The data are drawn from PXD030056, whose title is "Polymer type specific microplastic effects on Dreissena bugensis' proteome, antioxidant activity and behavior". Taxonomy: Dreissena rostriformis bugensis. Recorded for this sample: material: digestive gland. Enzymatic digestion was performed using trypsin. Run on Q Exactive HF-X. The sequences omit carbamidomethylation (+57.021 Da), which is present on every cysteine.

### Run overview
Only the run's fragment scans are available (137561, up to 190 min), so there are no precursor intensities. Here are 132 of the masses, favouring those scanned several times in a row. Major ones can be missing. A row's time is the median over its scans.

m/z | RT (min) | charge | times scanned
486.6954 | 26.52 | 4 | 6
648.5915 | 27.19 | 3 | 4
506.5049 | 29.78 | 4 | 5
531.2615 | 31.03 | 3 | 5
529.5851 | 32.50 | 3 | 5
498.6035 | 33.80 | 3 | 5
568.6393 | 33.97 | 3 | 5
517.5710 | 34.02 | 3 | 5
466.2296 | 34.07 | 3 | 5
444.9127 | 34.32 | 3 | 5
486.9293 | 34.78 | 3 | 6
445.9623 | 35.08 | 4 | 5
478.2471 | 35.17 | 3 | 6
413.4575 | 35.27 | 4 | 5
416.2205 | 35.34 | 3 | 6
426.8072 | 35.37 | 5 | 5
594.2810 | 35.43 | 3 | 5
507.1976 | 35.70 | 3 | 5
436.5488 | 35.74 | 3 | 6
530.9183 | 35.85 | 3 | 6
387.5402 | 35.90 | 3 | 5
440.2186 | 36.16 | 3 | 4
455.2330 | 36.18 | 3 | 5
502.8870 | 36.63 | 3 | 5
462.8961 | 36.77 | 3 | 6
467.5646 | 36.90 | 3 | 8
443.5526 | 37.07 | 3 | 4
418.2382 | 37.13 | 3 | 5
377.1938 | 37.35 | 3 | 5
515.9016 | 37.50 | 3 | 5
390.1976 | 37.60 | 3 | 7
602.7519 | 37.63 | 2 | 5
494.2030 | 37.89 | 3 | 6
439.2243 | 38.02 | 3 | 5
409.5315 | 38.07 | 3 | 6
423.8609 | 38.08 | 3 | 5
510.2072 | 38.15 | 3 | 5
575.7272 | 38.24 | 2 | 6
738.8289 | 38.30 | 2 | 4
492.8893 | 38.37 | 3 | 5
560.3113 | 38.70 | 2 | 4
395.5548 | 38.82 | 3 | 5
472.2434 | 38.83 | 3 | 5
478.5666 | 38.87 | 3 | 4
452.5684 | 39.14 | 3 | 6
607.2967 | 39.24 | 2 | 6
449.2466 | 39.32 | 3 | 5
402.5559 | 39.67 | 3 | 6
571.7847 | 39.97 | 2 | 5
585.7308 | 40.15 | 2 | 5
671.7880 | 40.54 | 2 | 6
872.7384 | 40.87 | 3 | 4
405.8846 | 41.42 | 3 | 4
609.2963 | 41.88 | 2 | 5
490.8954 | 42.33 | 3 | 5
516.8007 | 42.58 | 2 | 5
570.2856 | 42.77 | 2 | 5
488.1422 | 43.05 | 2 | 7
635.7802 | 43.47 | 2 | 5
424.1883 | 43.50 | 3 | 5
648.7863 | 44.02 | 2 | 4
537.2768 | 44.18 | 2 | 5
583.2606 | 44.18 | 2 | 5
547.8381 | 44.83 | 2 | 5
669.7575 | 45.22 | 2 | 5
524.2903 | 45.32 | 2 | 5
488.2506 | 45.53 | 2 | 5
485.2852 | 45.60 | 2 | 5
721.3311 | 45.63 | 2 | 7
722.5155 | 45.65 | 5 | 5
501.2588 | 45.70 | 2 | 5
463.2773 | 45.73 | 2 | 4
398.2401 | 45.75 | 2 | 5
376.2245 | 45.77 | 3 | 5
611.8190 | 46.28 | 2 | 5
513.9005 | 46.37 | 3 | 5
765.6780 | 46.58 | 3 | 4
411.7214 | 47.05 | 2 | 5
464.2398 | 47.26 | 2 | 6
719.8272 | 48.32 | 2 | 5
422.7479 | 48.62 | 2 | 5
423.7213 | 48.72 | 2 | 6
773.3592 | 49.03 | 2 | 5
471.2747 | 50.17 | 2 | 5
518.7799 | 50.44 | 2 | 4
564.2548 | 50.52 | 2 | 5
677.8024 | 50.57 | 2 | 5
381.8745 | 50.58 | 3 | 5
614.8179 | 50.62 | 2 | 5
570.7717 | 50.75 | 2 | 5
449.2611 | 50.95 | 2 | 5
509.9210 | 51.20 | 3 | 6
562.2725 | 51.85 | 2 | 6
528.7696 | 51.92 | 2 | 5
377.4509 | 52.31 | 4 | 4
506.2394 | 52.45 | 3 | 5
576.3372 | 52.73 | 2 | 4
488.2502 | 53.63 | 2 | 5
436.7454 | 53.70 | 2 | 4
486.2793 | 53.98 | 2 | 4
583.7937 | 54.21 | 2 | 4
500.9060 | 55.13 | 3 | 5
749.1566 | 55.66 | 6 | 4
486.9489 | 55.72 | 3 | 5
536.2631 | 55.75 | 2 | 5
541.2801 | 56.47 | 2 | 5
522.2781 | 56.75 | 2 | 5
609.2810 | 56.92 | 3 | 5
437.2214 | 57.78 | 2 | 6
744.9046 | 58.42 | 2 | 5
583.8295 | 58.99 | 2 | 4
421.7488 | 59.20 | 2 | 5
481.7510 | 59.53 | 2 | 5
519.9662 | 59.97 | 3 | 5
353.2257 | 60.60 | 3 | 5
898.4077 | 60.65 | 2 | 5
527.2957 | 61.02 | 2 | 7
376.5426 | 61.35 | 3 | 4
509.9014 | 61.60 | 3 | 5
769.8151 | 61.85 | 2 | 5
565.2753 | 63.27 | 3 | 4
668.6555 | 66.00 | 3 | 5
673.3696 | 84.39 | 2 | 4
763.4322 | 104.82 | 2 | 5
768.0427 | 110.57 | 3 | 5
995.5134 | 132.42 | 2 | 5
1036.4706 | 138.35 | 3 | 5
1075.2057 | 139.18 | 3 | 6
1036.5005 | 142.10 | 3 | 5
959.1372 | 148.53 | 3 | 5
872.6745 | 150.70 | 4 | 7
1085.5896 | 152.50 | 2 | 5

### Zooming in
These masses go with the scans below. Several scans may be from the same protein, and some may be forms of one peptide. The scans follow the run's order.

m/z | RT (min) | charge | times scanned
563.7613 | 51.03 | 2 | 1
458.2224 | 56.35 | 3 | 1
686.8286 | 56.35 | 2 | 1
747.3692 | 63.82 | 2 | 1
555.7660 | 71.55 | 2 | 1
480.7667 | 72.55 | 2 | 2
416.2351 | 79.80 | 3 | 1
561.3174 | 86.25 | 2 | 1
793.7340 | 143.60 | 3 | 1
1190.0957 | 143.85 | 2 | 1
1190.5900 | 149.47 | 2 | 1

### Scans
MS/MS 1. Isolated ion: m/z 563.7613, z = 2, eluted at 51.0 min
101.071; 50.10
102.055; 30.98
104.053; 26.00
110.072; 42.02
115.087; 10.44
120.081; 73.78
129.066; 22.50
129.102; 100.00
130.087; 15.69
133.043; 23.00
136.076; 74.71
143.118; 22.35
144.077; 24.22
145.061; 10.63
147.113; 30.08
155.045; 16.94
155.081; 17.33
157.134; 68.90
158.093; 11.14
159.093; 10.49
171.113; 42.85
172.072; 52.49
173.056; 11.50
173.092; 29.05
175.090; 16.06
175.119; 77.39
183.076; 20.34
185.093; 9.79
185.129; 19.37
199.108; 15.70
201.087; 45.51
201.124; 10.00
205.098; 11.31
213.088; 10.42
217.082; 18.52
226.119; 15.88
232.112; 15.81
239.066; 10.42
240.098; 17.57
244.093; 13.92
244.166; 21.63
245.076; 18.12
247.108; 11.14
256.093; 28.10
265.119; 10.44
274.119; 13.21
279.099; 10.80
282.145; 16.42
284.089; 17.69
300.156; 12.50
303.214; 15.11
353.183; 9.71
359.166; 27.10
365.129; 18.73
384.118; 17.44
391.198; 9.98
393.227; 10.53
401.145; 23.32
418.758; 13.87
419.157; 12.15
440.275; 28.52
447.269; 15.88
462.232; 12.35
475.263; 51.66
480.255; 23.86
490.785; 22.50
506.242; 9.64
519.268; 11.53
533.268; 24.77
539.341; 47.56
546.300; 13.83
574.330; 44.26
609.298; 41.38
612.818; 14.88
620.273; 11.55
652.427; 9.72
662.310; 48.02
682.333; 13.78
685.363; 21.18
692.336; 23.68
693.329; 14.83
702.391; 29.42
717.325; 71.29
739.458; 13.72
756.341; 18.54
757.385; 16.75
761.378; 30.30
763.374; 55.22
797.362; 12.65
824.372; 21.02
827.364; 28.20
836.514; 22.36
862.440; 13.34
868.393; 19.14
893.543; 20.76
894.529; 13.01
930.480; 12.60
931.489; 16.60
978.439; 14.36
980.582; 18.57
Ranking: {"EAVAM[Oxidation]ESFAR": 0.99}
Protein: CCT-beta (DPMN_052626, A0A9D4CLM0, Dreissena polymorpha)
Fragment matches: 175.12 y1, 120.08 imm(F), 763.37 y7-CH4SO, 201.09 b2, 609.30 y5, 102.06 a1, 173.09 a2, 827.36 y7, 104.05 imm(M), 480.26 y4, 692.34 y6-CH4SO, 183.08 b2-H2O, 756.34 y6, 282.15 b3-H2O, 862.44 y8-CH4SO, 300.16 b3, 158.09 y1-NH3, 393.23 y3, 353.18 b4-H2O
Probable second peptide in the scan: AIQDKEAPMQVAQTR, charge 3, m/z 562.63; its peaks: 185.13 b2, 475.26 y4, 574.33 y5, 702.39 y6, 930.48 y8

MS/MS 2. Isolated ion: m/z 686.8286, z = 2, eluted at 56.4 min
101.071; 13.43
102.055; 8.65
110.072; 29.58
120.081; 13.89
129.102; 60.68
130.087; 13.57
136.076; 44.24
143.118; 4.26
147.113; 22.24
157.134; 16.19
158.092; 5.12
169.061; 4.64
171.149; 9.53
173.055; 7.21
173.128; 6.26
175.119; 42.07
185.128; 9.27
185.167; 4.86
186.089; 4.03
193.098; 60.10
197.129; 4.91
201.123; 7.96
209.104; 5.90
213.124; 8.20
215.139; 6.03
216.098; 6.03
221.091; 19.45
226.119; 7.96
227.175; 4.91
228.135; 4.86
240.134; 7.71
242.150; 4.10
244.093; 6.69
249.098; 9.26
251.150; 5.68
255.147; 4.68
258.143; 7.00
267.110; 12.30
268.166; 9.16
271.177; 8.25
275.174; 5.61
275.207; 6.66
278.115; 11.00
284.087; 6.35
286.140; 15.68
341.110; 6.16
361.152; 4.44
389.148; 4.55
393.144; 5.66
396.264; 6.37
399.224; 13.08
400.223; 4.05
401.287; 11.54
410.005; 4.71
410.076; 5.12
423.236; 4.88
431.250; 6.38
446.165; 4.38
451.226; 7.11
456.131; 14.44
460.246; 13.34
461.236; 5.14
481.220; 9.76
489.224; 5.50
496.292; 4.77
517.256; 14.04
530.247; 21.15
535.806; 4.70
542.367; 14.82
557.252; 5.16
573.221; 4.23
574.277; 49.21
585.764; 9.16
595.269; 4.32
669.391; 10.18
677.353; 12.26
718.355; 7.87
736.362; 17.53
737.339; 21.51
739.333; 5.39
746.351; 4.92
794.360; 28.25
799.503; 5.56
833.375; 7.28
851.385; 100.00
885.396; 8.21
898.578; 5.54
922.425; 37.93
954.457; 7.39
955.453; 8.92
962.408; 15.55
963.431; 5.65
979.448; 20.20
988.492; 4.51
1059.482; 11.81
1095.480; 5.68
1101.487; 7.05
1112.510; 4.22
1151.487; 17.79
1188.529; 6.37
Ranking: {"AIEHADFEGVER": 0.99}
Protein: CCT-beta (DPMN_052626, A0A9D4CLM0, Dreissena polymorpha)
Fragment matches: 851.39 y7, 175.12 y1, 922.43 y8, 110.07 imm(H), 530.25 y9²⁺, 736.36 y6, 157.13 a2, 286.14 internal-EGV, 120.08 imm(F), 460.25 y4, 1059.48 y9, 185.13 b2, 585.76 y10-H2O²⁺, 102.06 imm(E), 718.36 y6-H2O, 833.38 y7-H2O, 451.23 b4, 1188.53 y10, 158.09 y1-NH3, 423.24 a4

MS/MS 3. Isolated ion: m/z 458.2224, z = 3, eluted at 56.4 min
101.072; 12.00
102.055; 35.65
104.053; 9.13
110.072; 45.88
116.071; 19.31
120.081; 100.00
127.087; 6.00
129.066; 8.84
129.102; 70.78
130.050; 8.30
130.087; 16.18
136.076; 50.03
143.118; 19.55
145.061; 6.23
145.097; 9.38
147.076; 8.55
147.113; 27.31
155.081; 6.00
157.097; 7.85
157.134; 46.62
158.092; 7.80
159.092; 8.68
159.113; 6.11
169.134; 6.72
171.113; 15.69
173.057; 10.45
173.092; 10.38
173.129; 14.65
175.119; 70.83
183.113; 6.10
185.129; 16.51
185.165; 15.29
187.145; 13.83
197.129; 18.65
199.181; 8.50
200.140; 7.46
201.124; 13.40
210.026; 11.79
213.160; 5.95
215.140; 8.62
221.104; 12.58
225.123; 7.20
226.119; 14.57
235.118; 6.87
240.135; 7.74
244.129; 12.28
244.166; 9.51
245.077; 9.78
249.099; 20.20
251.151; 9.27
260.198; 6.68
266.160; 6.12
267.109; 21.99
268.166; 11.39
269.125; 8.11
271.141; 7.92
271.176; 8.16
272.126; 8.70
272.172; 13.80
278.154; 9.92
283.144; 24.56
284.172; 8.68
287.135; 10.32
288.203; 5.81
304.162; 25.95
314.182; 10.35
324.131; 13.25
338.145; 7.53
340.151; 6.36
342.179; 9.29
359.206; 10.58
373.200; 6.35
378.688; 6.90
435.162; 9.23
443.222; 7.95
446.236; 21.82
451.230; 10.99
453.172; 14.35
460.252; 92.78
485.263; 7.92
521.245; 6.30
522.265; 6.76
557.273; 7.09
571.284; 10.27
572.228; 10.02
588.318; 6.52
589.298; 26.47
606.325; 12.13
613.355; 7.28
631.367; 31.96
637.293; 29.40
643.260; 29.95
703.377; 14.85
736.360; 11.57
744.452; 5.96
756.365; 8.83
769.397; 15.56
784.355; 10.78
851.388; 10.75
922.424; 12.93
The same neutral mass as scan 2, in a different charge state and at about the same time. Recurring here: scan 2's b2, b4, y1, y4, y6, y7 and y8.
Ranking: {"AIEHADFEGVER": 0.99}
Protein: CCT-beta (DPMN_052626, A0A9D4CLM0, Dreissena polymorpha)
Fragment matches: 120.08 imm(F), 460.25 y4, 175.12 y1, 157.13 a2, 110.07 imm(H), 102.06 imm(E), 637.29 b6, 589.30 y5, 304.16 y2, 185.13 b2, 226.12 b4²⁺, 453.17 internal-EHAD, 324.13 internal-HAD, 922.42 y8, 736.36 y6, 451.23 b4, 784.36 b7, 851.39 y7, 287.14 y2-NH3, 571.28 y5-H2O, 756.37 a7, 443.22 y4-NH3, 158.09 y1-NH3, 338.15 internal-EHA, 522.27 b5, 521.25 y9-H2O²⁺

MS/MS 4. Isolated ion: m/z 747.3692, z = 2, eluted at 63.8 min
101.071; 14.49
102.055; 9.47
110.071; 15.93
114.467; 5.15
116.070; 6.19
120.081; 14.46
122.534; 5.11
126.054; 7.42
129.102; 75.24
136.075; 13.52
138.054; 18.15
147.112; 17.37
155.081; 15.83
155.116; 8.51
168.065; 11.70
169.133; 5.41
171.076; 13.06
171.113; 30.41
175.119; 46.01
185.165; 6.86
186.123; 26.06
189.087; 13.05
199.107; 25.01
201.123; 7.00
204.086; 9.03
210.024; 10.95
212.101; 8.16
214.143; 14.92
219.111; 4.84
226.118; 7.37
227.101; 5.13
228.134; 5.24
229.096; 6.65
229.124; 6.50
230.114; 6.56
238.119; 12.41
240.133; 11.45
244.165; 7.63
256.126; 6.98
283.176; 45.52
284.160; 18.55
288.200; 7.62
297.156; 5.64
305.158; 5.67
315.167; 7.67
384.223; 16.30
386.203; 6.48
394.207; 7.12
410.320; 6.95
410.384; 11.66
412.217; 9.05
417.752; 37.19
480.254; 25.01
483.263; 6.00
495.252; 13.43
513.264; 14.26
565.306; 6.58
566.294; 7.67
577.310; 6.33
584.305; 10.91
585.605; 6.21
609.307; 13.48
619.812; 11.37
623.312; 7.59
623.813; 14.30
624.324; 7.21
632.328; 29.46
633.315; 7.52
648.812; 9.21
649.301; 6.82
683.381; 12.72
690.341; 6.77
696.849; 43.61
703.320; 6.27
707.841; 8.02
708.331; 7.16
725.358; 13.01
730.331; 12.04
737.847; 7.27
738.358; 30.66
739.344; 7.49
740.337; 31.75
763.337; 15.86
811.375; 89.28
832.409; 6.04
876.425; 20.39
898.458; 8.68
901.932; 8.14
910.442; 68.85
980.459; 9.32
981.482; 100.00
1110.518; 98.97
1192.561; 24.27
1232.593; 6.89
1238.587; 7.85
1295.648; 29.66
Ranking: {"TPGKEAVAMESFAR": 0.90}
Protein: CCT-beta (DPMN_052626, A0A9D4CLM0, Dreissena polymorpha)
Fragment matches: 981.48 y9, 1110.52 y10, 811.38 y7, 910.44 y8, 175.12 y1, 283.18 internal-PGK, 696.85 y13²⁺, 740.34 y6, 738.36 prec-H2O²⁺, 171.11 a2, 1295.65 y12, 186.12 internal-GK, 199.11 b2, 480.25 y4, 384.22 b4, 155.08 internal-PG, 120.08 imm(F), 513.26 b5, 495.25 b5-H2O, 238.12 b3-H2O, 619.81 y11²⁺, 584.31 b6, 102.06 imm(E), 412.22 internal-PGKE, 566.29 b6-H2O, 315.17 internal-GKE, 256.13 b3, 386.20 internal-GKEA, 297.16 internal-GKE-H2O, 228.13 a3, 219.11 internal-FA

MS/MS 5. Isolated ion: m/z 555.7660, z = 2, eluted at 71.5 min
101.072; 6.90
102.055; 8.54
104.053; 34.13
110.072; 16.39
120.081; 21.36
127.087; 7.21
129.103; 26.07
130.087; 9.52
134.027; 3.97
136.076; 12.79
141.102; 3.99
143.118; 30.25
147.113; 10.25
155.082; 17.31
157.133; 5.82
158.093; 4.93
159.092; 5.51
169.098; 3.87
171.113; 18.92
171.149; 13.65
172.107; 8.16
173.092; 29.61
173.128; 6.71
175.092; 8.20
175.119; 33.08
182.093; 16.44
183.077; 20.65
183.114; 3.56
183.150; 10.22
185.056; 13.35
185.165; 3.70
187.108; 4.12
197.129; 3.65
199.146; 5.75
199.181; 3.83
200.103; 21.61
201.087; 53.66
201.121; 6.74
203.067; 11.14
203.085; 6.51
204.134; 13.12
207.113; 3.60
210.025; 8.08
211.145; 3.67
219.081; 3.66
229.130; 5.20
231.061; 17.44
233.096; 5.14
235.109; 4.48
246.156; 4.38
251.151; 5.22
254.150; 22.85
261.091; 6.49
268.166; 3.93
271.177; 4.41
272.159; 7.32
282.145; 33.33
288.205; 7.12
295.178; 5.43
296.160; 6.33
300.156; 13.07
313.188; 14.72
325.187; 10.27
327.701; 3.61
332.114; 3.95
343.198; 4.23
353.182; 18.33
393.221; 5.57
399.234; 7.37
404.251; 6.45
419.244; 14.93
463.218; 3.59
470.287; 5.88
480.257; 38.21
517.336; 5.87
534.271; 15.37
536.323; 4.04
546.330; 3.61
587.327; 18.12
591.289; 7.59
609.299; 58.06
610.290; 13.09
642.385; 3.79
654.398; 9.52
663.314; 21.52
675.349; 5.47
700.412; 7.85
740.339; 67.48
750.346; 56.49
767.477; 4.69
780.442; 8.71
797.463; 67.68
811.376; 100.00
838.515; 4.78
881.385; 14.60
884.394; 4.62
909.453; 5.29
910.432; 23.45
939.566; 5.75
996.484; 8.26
Relative to scan 1, this peptide measures about 15.99 Da lighter. Shared peaks include that scan's b2, b3, y1, y3, y4 and y5. Moved by the same mass: that scan's y6 to 740.34, y7 to 811.38.
Ranking: {"EAVAMESFAR": 0.99}
Protein: CCT-beta (DPMN_052626, A0A9D4CLM0, Dreissena polymorpha)
Fragment matches: 811.38 y7, 740.34 y6, 609.30 y5, 201.09 b2, 480.26 y4, 104.05 imm(M), 282.15 b3-H2O, 175.12 y1, 143.12 internal-AV-CO, 173.09 a2, 120.08 imm(F), 183.08 b2-H2O, 171.11 internal-AV, 353.18 b4-H2O, 300.16 b3, 102.06 a1, 591.29 y5-H2O, 272.16 a3, 203.09 internal-AM, 261.09 internal-ME, 393.22 y3, 229.13 y2-NH3, 233.10 internal-ME-CO, 158.09 y1-NH3, 235.11 internal-SF, 246.16 y2, 207.11 internal-SF-CO

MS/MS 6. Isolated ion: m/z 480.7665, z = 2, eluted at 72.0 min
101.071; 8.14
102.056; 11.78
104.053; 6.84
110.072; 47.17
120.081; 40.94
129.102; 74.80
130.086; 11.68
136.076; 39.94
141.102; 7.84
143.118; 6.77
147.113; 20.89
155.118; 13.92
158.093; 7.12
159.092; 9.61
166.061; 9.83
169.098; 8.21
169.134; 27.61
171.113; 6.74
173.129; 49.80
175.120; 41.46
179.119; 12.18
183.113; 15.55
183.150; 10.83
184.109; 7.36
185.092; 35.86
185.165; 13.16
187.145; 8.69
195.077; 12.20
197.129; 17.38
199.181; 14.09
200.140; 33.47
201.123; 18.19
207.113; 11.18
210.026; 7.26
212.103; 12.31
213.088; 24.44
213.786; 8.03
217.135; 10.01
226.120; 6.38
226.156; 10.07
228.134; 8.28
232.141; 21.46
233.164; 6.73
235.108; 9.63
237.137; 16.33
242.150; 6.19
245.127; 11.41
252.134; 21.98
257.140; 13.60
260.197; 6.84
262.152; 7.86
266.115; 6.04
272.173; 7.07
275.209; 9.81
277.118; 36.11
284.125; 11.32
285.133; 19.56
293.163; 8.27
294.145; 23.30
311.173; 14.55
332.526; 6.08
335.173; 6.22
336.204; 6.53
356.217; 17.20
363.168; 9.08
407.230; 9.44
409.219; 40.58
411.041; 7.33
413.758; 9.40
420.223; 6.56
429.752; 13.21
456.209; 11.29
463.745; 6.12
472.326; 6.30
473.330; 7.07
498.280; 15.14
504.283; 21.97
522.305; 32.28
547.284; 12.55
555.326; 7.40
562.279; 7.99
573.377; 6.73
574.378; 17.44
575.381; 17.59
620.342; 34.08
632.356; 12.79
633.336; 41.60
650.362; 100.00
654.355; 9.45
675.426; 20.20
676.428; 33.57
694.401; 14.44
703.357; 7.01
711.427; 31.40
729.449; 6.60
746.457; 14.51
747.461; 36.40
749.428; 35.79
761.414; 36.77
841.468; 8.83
Ranking: {"NPVQIFSR": 0.99}
Protein: CCT-beta (DPMN_052626, A0A9D4CLM0, Dreissena polymorpha)
Fragment matches: 650.36 y5, 633.34 y5-NH3, 175.12 y1, 120.08 imm(F), 409.22 y3, 749.43 y6, 522.31 y4, 294.15 b3-NH3, 311.17 b3, 632.36 y5-H2O, 212.10 b2, 195.08 b2-NH3, 245.13 y2-NH3, 293.16 b3-H2O, 101.07 imm(Q), 262.15 y2, 184.11 a2, 158.09 y1-NH3

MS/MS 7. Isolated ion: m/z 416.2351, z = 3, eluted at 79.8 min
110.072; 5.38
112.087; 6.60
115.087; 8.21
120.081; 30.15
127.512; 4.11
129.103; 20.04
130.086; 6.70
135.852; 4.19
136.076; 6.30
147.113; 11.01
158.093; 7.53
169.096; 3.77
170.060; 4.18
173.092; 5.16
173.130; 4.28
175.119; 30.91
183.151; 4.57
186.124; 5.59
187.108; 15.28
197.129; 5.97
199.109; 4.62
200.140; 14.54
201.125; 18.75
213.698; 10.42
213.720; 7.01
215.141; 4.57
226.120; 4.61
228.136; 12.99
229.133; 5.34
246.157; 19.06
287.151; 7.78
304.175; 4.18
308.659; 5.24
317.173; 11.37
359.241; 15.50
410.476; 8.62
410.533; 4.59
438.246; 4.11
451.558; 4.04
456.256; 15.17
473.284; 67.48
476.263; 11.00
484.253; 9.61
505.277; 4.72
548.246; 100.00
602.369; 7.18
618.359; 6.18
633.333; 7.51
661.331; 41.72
Ranking: {"FREDLINIAR": 0.99}
Protein: CCT-beta (DPMN_052626, A0A9D4CLM0, Dreissena polymorpha)
Fragment matches: 548.25 b4, 473.28 y4, 661.33 b5, 175.12 y1, 120.08 imm(F), 246.16 y2, 359.24 y3, 456.26 y4-NH3, 200.14 internal-IN-CO, 228.14 internal-IN, 287.15 b2-NH3, 158.09 y1-NH3, 633.33 a5, 112.09 imm(R-NH3), 304.18 b2

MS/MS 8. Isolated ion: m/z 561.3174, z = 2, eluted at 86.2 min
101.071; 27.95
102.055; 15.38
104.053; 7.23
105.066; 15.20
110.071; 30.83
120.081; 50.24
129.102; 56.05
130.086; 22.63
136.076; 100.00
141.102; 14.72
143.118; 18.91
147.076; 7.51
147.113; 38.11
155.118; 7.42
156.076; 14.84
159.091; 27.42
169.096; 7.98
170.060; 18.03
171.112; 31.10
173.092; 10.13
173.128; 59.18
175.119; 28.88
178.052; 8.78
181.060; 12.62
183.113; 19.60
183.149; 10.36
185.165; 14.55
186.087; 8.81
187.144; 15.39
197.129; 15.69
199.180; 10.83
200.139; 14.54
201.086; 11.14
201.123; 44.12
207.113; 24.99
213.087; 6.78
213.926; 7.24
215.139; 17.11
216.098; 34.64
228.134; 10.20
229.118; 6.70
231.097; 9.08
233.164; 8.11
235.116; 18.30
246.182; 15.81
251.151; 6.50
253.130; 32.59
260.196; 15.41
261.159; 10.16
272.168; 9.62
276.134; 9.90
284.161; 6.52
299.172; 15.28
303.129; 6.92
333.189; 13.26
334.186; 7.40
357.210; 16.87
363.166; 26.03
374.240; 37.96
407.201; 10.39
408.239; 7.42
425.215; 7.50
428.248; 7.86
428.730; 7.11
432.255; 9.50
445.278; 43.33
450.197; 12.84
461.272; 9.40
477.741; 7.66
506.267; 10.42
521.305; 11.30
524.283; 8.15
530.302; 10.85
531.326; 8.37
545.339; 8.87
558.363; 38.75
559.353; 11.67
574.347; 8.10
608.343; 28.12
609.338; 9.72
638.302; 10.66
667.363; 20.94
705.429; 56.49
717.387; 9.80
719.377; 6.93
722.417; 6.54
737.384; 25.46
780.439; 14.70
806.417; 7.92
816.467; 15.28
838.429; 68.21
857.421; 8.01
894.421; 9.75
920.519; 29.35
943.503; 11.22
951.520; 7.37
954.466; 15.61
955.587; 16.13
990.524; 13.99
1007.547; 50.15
Ranking: {"LGITESFQVK": 0.90}
Protein: CCT-beta (DPMN_052626, A0A9D4CLM0, Dreissena polymorpha)
Fragment matches: 838.43 y7, 129.10 y1-H2O, 120.08 imm(F), 147.11 y1, 374.24 y3, 171.11 b2, 608.34 y5, 101.07 imm(Q), 363.17 internal-SFQ, 737.38 y6, 130.09 y1-NH3, 143.12 a2, 357.21 y3-NH3, 246.18 y2, 102.06 imm(E), 990.52 y9-H2O, 521.31 y4, 951.52 y8, 719.38 y6-H2O

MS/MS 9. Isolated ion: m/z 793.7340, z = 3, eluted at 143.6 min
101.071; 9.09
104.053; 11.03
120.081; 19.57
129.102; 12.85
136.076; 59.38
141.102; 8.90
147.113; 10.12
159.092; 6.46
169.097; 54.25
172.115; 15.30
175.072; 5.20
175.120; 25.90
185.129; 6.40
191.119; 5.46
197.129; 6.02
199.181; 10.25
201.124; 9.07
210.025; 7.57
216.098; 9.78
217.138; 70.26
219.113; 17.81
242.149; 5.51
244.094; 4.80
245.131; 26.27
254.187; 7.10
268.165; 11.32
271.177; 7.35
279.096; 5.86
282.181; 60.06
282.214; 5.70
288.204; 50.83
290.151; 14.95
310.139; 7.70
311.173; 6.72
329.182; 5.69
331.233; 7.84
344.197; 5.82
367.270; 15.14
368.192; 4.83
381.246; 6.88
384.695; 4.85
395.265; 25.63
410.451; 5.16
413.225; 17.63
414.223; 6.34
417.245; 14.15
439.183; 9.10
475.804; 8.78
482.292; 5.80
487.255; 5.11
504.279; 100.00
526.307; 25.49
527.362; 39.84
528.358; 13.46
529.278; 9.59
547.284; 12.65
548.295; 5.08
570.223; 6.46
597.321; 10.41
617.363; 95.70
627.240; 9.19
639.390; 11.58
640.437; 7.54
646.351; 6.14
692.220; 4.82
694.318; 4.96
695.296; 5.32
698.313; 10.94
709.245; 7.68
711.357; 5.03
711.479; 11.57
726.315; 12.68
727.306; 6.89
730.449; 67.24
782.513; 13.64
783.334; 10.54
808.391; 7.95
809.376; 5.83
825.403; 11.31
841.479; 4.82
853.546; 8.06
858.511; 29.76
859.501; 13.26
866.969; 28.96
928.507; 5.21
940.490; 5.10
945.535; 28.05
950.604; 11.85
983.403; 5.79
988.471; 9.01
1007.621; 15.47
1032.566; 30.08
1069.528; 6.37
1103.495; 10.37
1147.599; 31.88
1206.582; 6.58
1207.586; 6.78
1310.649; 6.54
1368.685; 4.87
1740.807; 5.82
Ranking: {"MIPAIISDNGGYDSSQLISELR": 0.99}
Protein: CCT-beta (DPMN_052626, A0A9D4CLM0, Dreissena polymorpha)
Fragment matches: 504.28 y4, 617.36 y5, 217.14 a2, 730.45 y6, 282.18 internal-IPA, 136.08 imm(Y), 169.10 internal-PA, 288.20 y2, 1147.60 y10, 1032.57 y9, 858.51 y7, 945.54 y8, 245.13 b2, 175.12 y1, 395.27 internal-IPAI, 526.31 b5, 413.23 b4, 417.25 y3, 639.39 b6, 104.05 imm(M), 597.32 internal-PAIISD, 216.10 internal-SQ, 101.07 imm(Q), 201.12 internal-IS, 141.10 internal-PA-CO, 271.18 y2-NH3, 311.17 internal-SQL-H2O, 1310.65 y11, 185.13 internal-AI, 1069.53 b11, 279.10 internal-YD, 1740.81 y16, 329.18 internal-SQL, 242.15 internal-QL, 928.51 y8-NH3, 175.07 internal-SS, 487.26 y4-NH3, 841.48 y7-NH3

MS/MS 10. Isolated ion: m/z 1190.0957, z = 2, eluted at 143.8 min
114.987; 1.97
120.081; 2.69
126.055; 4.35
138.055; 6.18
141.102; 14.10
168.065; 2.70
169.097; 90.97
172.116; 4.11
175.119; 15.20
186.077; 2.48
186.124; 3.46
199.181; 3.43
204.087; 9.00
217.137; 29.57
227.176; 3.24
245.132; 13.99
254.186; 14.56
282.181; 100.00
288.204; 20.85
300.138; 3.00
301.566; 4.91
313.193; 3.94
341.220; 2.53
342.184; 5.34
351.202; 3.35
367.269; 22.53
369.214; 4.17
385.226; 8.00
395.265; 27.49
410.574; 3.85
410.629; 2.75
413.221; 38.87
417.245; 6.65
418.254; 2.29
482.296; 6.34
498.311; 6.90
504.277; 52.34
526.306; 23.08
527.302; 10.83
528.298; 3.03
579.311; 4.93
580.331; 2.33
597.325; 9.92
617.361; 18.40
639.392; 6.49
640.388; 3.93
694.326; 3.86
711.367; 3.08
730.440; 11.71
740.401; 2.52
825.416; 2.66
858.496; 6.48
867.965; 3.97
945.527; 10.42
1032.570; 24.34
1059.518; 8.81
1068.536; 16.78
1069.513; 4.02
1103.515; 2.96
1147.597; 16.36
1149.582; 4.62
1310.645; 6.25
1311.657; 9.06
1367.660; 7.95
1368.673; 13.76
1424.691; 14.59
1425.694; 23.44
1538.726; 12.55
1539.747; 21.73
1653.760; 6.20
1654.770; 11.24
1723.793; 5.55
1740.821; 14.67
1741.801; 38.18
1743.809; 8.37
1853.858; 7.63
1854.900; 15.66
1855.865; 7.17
The same neutral mass as scan 9, at another charge and at about the same time. Recurring here: that scan's y5, y6, y7, y8, y9, y10, y11 and y16.
Ranking: {"MIPAIISDNGGYDSSQLISELR": 0.99}
Protein: CCT-beta (DPMN_052626, A0A9D4CLM0, Dreissena polymorpha)
Fragment matches: 282.18 internal-IPA, 504.28 y4, 413.22 b4, 217.14 a2, 395.27 internal-IPAI, 1032.57 y9, 1425.69 y13 isotope, 526.31 b5, 288.20 y2, 617.36 y5, 1147.60 y10, 175.12 y1, 1740.82 y16, 1424.69 y13, 245.13 b2, 1538.73 y14, 730.44 y6, 1654.77 y15 isotope, 945.53 y8, 597.33 internal-PAIISD, 1311.66 y11 isotope, 1059.52 y20-NH3²⁺, 385.23 a4, 1367.66 y12, 1853.86 y17, 498.31 a5, 417.25 y3, 639.39 b6, 858.50 y7, 482.30 internal-PAIIS, 1310.65 y11, 1653.76 y15, 1723.79 y16-NH3, 342.18 b3, 1069.51 b11

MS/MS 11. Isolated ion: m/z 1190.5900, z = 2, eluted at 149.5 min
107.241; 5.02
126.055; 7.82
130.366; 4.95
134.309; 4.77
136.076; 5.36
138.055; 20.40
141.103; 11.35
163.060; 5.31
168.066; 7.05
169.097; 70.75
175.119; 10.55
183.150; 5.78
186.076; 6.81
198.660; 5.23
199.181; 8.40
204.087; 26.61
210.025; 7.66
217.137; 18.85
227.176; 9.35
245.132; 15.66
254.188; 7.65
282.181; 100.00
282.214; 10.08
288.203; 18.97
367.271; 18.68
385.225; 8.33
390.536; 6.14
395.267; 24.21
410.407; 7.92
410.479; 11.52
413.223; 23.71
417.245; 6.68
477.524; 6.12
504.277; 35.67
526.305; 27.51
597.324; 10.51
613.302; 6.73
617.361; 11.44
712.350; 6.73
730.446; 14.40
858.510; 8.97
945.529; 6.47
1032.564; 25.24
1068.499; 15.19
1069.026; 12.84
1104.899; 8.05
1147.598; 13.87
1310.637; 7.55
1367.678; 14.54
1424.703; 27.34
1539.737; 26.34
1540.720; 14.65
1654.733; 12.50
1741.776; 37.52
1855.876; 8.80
Against scan 9, this peptide measures about 0.99 Da heavier. The peaks in common include scan 9's y4, y5, y6, y7, y8, y9, y10 and y11. Moved by the same mass: scan 9's y16 to 1741.78.
Ranking: {"MIPAIISDN[Deamidated]GGYDSSQLISELR": 0.99}
Protein: CCT-beta (DPMN_052626, A0A9D4CLM0, Dreissena polymorpha)
Fragment matches: 282.18 internal-IPA, 169.10 internal-PA, 1741.78 y16, 504.28 y4, 526.31 b5, 1424.70 y13, 1539.74 y14, 1032.56 y9, 395.27 internal-IPAI, 413.22 b4, 288.20 y2, 217.14 a2, 245.13 b2, 1367.68 y12, 730.45 y6, 1147.60 y10, 1654.73 y15, 617.36 y5, 141.10 internal-PA-CO, 175.12 y1, 597.32 internal-PAIISD, 227.18 internal-II, 858.51 y7, 199.18 internal-II-CO, 385.23 a4, 1310.64 y11, 417.25 y3, 945.53 y8, 136.08 imm(Y)

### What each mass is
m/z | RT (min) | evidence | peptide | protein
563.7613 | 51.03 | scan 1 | EAVAM[Oxidation]ESFAR | CCT-beta (A0A9D4CLM0)
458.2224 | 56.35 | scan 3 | AIEHADFEGVER | CCT-beta (A0A9D4CLM0)
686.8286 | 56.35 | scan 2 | AIEHADFEGVER | CCT-beta (A0A9D4CLM0)
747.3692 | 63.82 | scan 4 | TPGKEAVAMESFAR | CCT-beta (A0A9D4CLM0)
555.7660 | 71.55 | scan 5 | EAVAMESFAR | CCT-beta (A0A9D4CLM0)
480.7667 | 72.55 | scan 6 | NPVQIFSR | CCT-beta (A0A9D4CLM0)
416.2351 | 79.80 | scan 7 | FREDLINIAR | CCT-beta (A0A9D4CLM0)
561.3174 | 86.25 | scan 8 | LGITESFQVK | CCT-beta (A0A9D4CLM0)
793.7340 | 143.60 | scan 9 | MIPAIISDNGGYDSSQLISELR | CCT-beta (A0A9D4CLM0)
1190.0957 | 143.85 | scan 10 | MIPAIISDNGGYDSSQLISELR | CCT-beta (A0A9D4CLM0)
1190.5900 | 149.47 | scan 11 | MIPAIISDN[Deamidated]GGYDSSQLISELR | CCT-beta (A0A9D4CLM0)

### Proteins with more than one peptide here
- Scans 1, 2, 3, 4, 5, 6, 7, 8, 9, 10 and 11: 7 peptides of CCT-beta (DPMN_052626, A0A9D4CLM0, Dreissena polymorpha). These scans cover residues 5-12, 153-162, 236-247, 353-366, 370-391 and 416-425 of its 460 residues.